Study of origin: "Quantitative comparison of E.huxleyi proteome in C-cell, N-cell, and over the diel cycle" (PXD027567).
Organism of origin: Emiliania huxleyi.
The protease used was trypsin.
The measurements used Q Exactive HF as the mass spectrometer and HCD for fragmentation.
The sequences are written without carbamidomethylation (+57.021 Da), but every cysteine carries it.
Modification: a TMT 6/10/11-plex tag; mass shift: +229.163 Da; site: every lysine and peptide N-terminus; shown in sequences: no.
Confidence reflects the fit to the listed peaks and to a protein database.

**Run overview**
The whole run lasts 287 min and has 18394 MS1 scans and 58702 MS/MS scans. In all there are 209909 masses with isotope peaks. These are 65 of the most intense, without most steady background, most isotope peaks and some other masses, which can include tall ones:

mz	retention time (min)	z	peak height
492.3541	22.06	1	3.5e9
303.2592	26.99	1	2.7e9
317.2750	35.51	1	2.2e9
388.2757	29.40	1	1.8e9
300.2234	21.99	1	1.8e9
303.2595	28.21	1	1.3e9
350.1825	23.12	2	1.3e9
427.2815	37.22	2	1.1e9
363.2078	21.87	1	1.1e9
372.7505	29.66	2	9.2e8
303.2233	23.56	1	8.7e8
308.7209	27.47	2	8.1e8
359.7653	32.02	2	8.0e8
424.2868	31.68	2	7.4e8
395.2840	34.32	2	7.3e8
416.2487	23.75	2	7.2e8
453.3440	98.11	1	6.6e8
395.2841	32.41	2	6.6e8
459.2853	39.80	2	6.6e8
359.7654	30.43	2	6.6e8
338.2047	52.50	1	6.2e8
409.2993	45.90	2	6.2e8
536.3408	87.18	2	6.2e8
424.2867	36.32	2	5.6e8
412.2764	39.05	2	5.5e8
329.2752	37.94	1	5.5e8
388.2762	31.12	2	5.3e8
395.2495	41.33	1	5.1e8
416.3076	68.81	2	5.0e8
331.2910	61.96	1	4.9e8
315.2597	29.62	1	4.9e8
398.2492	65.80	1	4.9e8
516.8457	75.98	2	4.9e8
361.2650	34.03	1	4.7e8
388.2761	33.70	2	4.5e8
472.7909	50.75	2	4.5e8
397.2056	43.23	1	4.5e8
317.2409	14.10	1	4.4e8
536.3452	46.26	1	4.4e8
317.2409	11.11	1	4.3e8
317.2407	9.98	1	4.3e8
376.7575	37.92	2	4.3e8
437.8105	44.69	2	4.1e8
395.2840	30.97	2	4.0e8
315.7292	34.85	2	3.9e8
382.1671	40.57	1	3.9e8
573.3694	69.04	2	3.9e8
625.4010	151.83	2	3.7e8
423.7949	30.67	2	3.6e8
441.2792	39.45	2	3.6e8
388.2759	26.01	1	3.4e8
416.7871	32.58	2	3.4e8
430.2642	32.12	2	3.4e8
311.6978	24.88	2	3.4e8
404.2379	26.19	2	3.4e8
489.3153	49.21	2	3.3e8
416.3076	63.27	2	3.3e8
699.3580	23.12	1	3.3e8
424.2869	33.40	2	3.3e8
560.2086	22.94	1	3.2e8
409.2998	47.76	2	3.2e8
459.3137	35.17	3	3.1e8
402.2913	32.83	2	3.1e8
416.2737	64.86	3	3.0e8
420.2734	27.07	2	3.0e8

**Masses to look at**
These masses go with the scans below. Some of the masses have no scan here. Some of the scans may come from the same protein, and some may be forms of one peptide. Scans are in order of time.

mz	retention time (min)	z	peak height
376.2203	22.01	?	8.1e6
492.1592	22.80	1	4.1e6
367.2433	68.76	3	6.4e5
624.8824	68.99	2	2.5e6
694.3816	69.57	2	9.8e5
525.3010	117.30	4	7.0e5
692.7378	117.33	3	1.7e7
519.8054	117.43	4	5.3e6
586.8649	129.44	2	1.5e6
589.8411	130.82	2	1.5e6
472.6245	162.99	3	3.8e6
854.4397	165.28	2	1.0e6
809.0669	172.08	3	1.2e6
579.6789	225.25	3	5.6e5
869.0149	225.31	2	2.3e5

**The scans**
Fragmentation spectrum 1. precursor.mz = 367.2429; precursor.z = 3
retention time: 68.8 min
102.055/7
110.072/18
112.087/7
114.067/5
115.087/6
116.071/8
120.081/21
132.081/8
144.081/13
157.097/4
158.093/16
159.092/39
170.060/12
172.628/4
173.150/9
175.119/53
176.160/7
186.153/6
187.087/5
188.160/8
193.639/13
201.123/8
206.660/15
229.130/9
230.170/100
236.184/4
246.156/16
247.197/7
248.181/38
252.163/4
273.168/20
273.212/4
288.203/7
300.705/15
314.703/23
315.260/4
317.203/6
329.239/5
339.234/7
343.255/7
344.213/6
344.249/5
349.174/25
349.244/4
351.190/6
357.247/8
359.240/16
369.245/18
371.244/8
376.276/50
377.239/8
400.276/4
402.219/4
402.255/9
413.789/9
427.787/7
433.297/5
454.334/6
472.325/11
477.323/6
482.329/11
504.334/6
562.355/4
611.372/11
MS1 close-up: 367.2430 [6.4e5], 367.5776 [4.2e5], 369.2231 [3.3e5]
Fragment matches: y1 = 175.119, y2 = 246.156, y3 = 359.240, y4 = 472.325, b1++ = 193.639, b3++ = 314.703, b4++ = 371.244, b5++ = 427.787, y1-NH3 = 158.093, y2-NH3 = 229.130, b2-NH3 = 482.329, b3-NH3 = 611.372, immonium E = 102.055, immonium R-NH3 = 112.087, whole tag = 230.170
Assignment: RLELLAR [medium]; alternatively RIELLAR [very low]
The I/L forms fit the peaks equally well.
Source protein: Intron-binding protein aquarius (EHUX00137_LOCUS34260, A0A7S3WTV0)

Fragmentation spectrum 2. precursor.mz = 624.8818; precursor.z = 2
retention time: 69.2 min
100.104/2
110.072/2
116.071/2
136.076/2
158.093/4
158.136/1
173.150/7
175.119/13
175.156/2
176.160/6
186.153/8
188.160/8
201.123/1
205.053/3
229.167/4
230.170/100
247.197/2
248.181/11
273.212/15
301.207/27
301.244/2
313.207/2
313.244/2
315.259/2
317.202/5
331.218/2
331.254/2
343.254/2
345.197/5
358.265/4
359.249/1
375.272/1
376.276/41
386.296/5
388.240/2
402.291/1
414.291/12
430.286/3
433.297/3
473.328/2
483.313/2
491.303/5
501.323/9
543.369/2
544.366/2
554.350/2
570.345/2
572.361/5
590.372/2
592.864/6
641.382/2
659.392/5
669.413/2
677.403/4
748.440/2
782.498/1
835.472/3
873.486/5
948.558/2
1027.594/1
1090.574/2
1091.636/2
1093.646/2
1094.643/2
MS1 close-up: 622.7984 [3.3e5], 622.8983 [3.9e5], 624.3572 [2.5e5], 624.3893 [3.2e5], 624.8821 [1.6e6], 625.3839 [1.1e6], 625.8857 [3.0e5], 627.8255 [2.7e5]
Fragment matches: y1 = 376.276, y2 = 491.303, y3 = 590.372, y4 = 677.403, y5 = 748.440, y6 = 835.472, y7 = 948.558, b1 = 301.207, b2 = 414.291, b3 = 501.323, b4 = 572.361, b5 = 659.392, b7 = 873.486, y1-H2O = 358.265, y1-NH3 = 359.249, b3-H2O = 483.313, b4-H2O = 554.350, b5-H2O = 641.382, a1 = 273.212, a2 = 386.296, a3 = 473.328, a4 = 544.366, whole tag = 230.170
Assignment: ALSASVDK [high]
Source protein: L-type lectin-like domain-containing protein (EMIHUDRAFT_221658, R1CNN6)

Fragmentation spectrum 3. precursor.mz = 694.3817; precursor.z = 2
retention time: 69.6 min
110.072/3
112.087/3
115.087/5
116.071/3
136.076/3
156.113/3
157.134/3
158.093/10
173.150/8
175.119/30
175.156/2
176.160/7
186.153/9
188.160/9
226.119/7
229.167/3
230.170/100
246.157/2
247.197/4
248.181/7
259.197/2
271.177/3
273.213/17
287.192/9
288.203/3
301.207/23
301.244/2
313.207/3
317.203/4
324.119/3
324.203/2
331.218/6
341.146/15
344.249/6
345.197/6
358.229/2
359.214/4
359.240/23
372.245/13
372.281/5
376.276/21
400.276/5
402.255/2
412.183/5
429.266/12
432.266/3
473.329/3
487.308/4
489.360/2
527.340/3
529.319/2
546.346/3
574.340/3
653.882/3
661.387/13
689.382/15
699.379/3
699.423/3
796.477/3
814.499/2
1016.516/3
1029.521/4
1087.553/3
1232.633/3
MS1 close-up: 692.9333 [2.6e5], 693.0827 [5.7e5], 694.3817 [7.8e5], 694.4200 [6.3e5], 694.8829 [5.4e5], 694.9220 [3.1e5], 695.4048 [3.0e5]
Fragment matches: y1 = 175.119, y2 = 288.203, y3 = 359.240, y6 = 699.379, y9 = 1016.516, y10 = 1087.553, b1 = 301.207, b2 = 372.245, b3 = 429.266, b5 = 689.382, b8 = 1029.521, y1-NH3 = 158.093, y2-NH3 = 271.177, a1 = 273.213, a2 = 344.249, a5 = 661.387, internal-AGP = 226.119, internal-PQD = 341.146, internal-PQDA = 412.183, immonium R-NH3 = 112.087, immonium Y = 136.076, whole tag = 230.170
Assignment: AAGPYPQDALR [high]
Source protein: Intron-binding protein aquarius (EHUX00137_LOCUS34260, A0A7S3WTV0)

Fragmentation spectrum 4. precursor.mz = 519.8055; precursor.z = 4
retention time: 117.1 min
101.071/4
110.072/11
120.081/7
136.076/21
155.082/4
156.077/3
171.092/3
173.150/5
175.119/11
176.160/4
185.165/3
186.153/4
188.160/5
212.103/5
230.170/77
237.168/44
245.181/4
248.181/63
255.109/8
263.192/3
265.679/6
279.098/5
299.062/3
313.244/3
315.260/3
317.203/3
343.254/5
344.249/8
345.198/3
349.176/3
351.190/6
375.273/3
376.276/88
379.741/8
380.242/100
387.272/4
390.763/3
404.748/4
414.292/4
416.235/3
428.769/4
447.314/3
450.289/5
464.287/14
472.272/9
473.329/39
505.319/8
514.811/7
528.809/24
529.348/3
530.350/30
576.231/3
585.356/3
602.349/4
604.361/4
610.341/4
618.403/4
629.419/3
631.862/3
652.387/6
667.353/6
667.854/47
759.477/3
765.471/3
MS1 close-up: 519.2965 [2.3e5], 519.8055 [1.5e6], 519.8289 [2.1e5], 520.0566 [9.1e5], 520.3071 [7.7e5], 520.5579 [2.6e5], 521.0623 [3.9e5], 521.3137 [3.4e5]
Fragment matches: y1 = 376.276, y2 = 473.329, y2++ = 237.168, y3 = 530.350, y3++ = 265.679, y4 = 629.419, b3 = 759.477, b3++ = 380.242, b4++ = 428.769, b5++ = 464.287, b6++ = 528.809, b7++ = 610.341, b8++ = 667.854, internal-GP = 155.082, internal-YD = 279.098, internal-PAEYD = 576.231, immonium Y = 136.076, whole tag = 230.170
Assignment: GKDPAEYDLVGPK [high]
Source protein: Uncharacterized protein (EHUX00137_LOCUS34885, R1G791)

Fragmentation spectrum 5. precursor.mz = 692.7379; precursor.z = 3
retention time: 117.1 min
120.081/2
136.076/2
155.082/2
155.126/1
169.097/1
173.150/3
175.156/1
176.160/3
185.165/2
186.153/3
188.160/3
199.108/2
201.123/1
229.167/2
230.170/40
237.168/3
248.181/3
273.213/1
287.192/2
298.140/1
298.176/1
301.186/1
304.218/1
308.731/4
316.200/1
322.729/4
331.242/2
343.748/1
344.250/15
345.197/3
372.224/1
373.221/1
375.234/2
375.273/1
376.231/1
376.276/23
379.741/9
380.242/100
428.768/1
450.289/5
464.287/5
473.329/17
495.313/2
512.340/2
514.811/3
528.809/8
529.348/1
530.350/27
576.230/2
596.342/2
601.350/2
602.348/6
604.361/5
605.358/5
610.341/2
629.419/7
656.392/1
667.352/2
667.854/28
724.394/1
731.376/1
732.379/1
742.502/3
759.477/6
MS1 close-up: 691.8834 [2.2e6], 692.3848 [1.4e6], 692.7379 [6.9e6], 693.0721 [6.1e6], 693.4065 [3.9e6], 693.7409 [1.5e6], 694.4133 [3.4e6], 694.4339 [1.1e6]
The same neutral mass as scan 4, at another charge and at about the same time. Shared peaks include scan 4's b6++, b7++, b8++, y1, y2, y2++, y3 and y4.
Fragment matches: y1 = 376.276, y2 = 473.329, y2++ = 237.168, y3 = 530.350, y4 = 629.419, y5 = 742.502, b1 = 287.192, b2++ = 322.729, b3 = 759.477, b3++ = 380.242, b4++ = 428.768, b5++ = 464.287, b6++ = 528.809, b7++ = 610.341, b8++ = 667.854, b9++ = 724.394, y3-H2O = 512.340, internal-GP = 155.082, internal-PA = 169.097, internal-PAE = 298.140, internal-PAEYD = 576.230, immonium Y = 136.076, whole tag = 230.170
Assignment: GKDPAEYDLVGPK [high]
Source protein: Uncharacterized protein (EHUX00137_LOCUS34885, R1G791)

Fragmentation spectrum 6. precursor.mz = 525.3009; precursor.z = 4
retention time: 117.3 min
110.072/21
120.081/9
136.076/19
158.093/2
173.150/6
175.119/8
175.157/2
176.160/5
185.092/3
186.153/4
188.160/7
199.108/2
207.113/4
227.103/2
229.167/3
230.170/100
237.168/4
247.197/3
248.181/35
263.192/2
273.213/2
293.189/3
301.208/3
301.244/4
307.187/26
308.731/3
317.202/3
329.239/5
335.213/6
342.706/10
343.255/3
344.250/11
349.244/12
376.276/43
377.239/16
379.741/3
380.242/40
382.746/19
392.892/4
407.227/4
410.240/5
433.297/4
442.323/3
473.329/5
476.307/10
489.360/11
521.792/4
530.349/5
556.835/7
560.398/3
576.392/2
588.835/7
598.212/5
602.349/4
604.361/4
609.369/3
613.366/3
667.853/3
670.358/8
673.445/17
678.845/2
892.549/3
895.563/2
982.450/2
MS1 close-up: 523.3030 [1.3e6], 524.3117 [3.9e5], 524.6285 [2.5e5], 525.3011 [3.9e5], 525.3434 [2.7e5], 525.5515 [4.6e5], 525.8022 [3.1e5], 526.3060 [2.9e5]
Relative to scan 4, this peptide measures about 21.98 Da heavier. Recurring here: that scan's b3++, y1, y2, y2++ and y3. Shifted by that mass, divided by the ion's charge: scan 4's b8++ to 678.845.
Fragment matches: y1 = 376.276, y2 = 473.329, y2++ = 237.168, y3 = 530.349, y7++ = 521.792, y10++ = 670.358, b3++ = 380.242, b8++ = 678.845, internal-PAEYD[Cation:Na] = 598.212, immonium Y = 136.076, whole tag = 230.170
Assignment: GKDPAEYDLVGPK, carrying a sodium ion in place of a proton (+21.982 Da) at an undetermined site [fairly high]
Source protein: Uncharacterized protein (EHUX00137_LOCUS34885, R1G791)

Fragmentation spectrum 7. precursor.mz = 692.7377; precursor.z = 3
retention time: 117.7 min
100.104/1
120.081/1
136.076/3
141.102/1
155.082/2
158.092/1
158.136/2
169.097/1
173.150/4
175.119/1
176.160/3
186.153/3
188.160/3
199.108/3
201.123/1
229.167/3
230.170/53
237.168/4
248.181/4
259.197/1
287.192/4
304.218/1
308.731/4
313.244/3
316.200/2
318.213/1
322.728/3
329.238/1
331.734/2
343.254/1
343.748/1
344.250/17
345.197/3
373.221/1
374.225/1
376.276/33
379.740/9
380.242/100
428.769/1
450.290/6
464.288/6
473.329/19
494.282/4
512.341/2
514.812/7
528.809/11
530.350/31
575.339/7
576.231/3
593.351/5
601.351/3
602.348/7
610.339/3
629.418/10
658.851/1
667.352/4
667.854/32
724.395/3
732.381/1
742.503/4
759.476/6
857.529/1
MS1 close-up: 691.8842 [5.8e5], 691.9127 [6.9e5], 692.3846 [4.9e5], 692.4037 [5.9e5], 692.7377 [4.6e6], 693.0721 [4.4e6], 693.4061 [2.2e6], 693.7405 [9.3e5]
The same precursor as scan 5. Recurring here: that scan's b8++, b9++, y1, y2, y2++, y3, y4 and y5.
Fragment matches: y1 = 376.276, y2 = 473.329, y2++ = 237.168, y3 = 530.350, y4 = 629.418, y5 = 742.503, y6 = 857.529, b1 = 287.192, b2++ = 322.728, b3 = 759.476, b3++ = 380.242, b4++ = 428.769, b5++ = 464.288, b6++ = 528.809, b7++ = 610.339, b8++ = 667.854, b9++ = 724.395, y3-H2O = 512.341, b8-H2O++ = 658.851, a1 = 259.197, internal-PA-CO = 141.102, internal-GP = 155.082, internal-PA = 169.097, internal-PAEYD = 576.231, immonium Y = 136.076, whole tag = 230.170
Assignment: GKDPAEYDLVGPK [high]
Source protein: Uncharacterized protein (EHUX00137_LOCUS34885, R1G791)

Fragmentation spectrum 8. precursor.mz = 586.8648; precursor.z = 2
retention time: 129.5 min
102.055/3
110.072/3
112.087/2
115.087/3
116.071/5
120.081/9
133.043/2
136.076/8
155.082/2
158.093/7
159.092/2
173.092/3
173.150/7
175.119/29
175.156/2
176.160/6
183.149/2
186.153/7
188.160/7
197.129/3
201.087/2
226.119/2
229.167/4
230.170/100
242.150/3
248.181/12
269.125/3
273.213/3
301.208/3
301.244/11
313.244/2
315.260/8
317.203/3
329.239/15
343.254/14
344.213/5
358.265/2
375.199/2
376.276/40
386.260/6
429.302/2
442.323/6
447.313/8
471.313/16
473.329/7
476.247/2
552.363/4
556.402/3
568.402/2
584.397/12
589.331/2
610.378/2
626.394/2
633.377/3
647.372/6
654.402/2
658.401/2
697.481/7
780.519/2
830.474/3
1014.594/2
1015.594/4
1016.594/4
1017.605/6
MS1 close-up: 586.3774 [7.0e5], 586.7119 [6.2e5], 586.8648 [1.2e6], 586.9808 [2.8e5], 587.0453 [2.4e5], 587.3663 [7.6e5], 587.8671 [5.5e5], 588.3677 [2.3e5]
Fragment matches: y1 = 175.119, y3 = 375.199, y4 = 476.247, y5 = 589.331, y7 = 830.474, b1 = 343.254, b2 = 471.313, b3 = 584.397, b4 = 697.481, y1-NH3 = 158.093, b5-H2O = 780.519, a1 = 315.260, a3 = 556.402, immonium E = 102.055, immonium R-NH3 = 112.087, whole tag = 230.170
Assignment: LQLLTAER [high]
Source protein: Intron-binding protein aquarius (EHUX00137_LOCUS34260, A0A7S3WTV0)

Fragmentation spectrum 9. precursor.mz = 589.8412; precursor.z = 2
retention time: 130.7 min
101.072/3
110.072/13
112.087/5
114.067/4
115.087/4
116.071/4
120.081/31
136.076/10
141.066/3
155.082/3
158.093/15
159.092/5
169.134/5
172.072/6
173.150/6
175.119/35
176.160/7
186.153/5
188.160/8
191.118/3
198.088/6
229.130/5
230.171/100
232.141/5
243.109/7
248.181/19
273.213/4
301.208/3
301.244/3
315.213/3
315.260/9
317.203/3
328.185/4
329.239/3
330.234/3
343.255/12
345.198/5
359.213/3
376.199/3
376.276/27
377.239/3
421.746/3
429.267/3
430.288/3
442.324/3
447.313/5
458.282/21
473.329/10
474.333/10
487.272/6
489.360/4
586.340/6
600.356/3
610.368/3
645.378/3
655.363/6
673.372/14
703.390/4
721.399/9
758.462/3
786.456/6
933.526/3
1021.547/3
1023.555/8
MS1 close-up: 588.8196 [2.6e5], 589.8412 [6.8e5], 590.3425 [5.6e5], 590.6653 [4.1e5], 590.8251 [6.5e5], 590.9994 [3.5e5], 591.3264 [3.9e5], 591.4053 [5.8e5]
Fragment matches: y1 = 175.119, y6 = 721.399, b1 = 343.255, b2 = 458.282, b3 = 586.340, b4 = 673.372, b5 = 786.456, b6 = 933.526, y1-NH3 = 158.093, y2-NH3 = 229.130, y3-NH3 = 376.199, y6-H2O = 703.390, b4-H2O = 655.363, a1 = 315.260, a2 = 430.288, a4 = 645.378, a5 = 758.462, immonium Q = 101.072, immonium R-NH3 = 112.087, immonium F = 120.081, whole tag = 230.171
Assignment: LDQSLFAR [fairly high]
Source protein: Intron-binding protein aquarius (EHUX00137_LOCUS34260, A0A7S3WTV0)

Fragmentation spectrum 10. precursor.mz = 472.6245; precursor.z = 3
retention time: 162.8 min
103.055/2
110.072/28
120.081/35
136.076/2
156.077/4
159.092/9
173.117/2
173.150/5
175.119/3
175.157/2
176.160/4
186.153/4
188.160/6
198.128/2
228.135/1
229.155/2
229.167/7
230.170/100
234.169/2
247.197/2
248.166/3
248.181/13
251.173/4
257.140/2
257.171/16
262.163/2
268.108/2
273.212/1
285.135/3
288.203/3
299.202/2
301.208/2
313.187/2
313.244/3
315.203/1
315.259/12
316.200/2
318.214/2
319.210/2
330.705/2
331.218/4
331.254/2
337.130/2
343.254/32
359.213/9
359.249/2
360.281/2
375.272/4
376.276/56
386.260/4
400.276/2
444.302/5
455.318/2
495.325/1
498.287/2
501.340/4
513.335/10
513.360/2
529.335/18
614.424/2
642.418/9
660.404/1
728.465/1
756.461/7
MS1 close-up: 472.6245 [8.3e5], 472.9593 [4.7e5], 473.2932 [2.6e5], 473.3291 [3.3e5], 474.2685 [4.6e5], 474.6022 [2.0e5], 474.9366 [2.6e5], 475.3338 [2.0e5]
Fragment matches: y1 = 376.276, y2 = 513.335, y2++ = 257.171, y3 = 660.404, y3++ = 330.705, b1 = 343.254, b2 = 529.335, b3 = 642.418, b4 = 756.461, y1-NH3 = 359.249, y2-H2O = 495.325, a1 = 315.259, a2 = 501.340, a3 = 614.424, a4 = 728.465, internal-LN = 228.135, internal-FH-CO = 257.140, internal-FH = 285.135, immonium H = 110.072, immonium F = 120.081, immonium W = 159.092, whole tag = 230.170
Assignment: LWLNFHK [high]
Source protein: Uncharacterized protein (EHUX00137_LOCUS34885, R1G791)

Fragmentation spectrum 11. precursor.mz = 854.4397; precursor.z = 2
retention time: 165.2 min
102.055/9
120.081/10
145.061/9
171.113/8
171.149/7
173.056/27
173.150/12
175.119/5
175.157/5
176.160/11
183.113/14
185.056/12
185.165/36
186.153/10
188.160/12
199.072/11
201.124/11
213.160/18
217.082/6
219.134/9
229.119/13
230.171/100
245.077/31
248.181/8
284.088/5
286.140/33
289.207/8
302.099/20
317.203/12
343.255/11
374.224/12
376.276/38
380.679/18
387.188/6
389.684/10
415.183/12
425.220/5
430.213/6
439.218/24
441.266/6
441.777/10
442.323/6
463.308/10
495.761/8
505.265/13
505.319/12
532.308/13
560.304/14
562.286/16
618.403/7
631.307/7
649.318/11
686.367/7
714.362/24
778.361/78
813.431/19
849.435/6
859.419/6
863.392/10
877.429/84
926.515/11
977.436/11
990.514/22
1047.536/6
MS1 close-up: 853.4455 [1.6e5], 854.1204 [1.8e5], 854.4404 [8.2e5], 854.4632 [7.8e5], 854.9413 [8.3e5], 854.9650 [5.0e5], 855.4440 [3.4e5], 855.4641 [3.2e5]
Fragment matches: y2 = 219.134, b3 = 505.265, b4 = 562.286, b5 = 649.318, b6 = 778.361, b7 = 877.429, b8 = 990.514, b9 = 1047.536, y2-H2O = 201.124, y8-H2O = 813.431, b3-CH4SO = 441.266, b5-H2O = 631.307, b6-CH4SO = 714.362, b7-H2O = 859.419, b8-CH4SO = 926.515, a7 = 849.435, internal-GDE-H2O = 284.088, internal-LGD = 286.140, internal-GDE = 302.099, internal-LGDE = 415.183, immonium E = 102.055, whole tag = 230.171
Assignment: M[Oxidation]GAGSEVLGDEVVIS [high]
Source protein: Uncharacterized protein (EHUX00137_LOCUS34885, R1G791)

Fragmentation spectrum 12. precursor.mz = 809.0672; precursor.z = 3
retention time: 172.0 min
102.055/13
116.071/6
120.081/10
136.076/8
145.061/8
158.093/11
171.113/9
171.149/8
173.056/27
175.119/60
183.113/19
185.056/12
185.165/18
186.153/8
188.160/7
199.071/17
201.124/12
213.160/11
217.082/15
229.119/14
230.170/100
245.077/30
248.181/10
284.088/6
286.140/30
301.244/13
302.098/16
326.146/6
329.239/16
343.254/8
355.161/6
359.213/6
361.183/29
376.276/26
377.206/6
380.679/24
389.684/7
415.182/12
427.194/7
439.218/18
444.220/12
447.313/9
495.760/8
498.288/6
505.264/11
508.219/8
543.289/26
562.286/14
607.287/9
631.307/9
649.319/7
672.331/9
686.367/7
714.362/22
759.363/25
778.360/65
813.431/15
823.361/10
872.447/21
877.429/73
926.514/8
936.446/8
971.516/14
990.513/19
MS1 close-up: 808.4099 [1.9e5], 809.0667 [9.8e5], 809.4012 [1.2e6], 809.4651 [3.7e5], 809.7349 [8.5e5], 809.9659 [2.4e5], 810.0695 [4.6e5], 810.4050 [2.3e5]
Against scan 11, this peptide measures about 717.31 Da heavier. Recurring here: scan 11's b3, b4, b5, b6, b7 and b8. Moved by the same mass: scan 11's y2 to 936.446 (y8 here).
Fragment matches: y1 = 175.119, y3 = 361.183, y4 = 508.219, y5 = 607.287, y7 = 823.361, y8 = 936.446, b1 = 377.206, b3 = 505.264, b4 = 562.286, b5 = 649.319, b6 = 778.360, b7 = 877.429, b8 = 990.513, y1-NH3 = 158.093, y4-CH4SO = 444.220, y5-CH4SO = 543.289, y6-CH4SO = 672.331, y7-CH4SO = 759.363, y8-CH4SO = 872.447, y9-CH4SO = 971.516, b4-CH4SO = 498.288, b5-H2O = 631.307, b6-CH4SO = 714.362, b7-CH4SO = 813.431, b8-CH4SO = 926.514, internal-GDE-H2O = 284.088, internal-LGD = 286.140, internal-GDE = 302.098, internal-LGDE = 415.182, immonium E = 102.055, whole tag = 230.170
Assignment: M[Oxidation]GAGSEVLGDEVVISEVM[Oxidation]GER [high]
Source protein: Uncharacterized protein (EHUX00137_LOCUS34885, R1G791)

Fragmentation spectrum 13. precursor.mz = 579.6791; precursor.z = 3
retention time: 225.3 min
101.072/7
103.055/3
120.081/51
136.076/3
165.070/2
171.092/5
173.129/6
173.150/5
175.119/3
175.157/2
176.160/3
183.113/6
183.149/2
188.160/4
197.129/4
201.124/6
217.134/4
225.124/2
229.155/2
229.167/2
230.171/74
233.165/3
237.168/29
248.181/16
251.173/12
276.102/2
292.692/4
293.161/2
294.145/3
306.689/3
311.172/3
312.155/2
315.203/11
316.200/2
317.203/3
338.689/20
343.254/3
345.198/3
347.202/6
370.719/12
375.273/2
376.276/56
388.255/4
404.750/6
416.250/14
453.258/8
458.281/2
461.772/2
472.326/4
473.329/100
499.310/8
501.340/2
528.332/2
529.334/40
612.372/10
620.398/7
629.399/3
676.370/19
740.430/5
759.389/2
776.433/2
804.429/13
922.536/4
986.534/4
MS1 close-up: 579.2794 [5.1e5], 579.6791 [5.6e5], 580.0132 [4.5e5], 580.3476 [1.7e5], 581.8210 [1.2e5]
Fragment matches: y1 = 376.276, y2 = 473.329, y2++ = 237.168, y3 = 620.398, b1 = 416.250, b2 = 529.334, b3 = 676.370, b4 = 804.429, b3-CH4SO = 612.372, b4-CH4SO = 740.430, b6-H2O = 986.534, a1 = 388.255, a2 = 501.340, a4 = 776.433, internal-LS-CO = 173.129, internal-LS-H2O = 183.113, internal-LS = 201.124, internal-M[Oxidation]Q = 276.102, immonium Q = 101.072, immonium F = 120.081, whole tag = 230.171
Assignment: WLM[Oxidation]QLSLFPK [high]
Source protein: Uncharacterized protein (EHUX00137_LOCUS34885, R1G791)

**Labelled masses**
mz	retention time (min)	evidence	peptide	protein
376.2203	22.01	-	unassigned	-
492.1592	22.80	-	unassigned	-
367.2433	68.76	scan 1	RLELLAR (I or L uncertain)	Intron-binding protein aquarius (A0A7S3WTV0)
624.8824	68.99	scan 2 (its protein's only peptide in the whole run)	ALSASVDK	L-type lectin-like domain-containing protein (R1CNN6) (rests on one peptide)
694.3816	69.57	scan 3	AAGPYPQDALR	Intron-binding protein aquarius (A0A7S3WTV0)
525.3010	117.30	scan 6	GKDPAEYDLVGPK plus a sodium ion in place of a proton (+21.982 Da), site not determined	Uncharacterized protein (R1G791)
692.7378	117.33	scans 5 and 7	GKDPAEYDLVGPK	Uncharacterized protein (R1G791)
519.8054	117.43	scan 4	GKDPAEYDLVGPK	Uncharacterized protein (R1G791)
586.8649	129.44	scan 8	LQLLTAER	Intron-binding protein aquarius (A0A7S3WTV0)
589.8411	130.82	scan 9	LDQSLFAR	Intron-binding protein aquarius (A0A7S3WTV0)
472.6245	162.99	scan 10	LWLNFHK	Uncharacterized protein (R1G791)
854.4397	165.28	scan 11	M[Oxidation]GAGSEVLGDEVVIS	Uncharacterized protein (R1G791)
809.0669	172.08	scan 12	M[Oxidation]GAGSEVLGDEVVISEVM[Oxidation]GER	Uncharacterized protein (R1G791)
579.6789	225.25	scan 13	WLM[Oxidation]QLSLFPK	Uncharacterized protein (R1G791)
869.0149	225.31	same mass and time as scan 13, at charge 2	WLM[Oxidation]QLSLFPK	Uncharacterized protein (R1G791)

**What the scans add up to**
- Scans 1, 3, 8 and 9: 4 peptides of Intron-binding protein aquarius (EHUX00137_LOCUS34260, A0A7S3WTV0). These scans cover residues 26-36, 145-151, 355-362 and 571-578 of its 663 residues.
- Scans 4, 5, 6, 7, 10, 11, 12 and 13: 5 peptides of Uncharacterized protein (EHUX00137_LOCUS34885, R1G791). These scans cover residues 50-69, 74-94 and 99-108 of its 157 residues.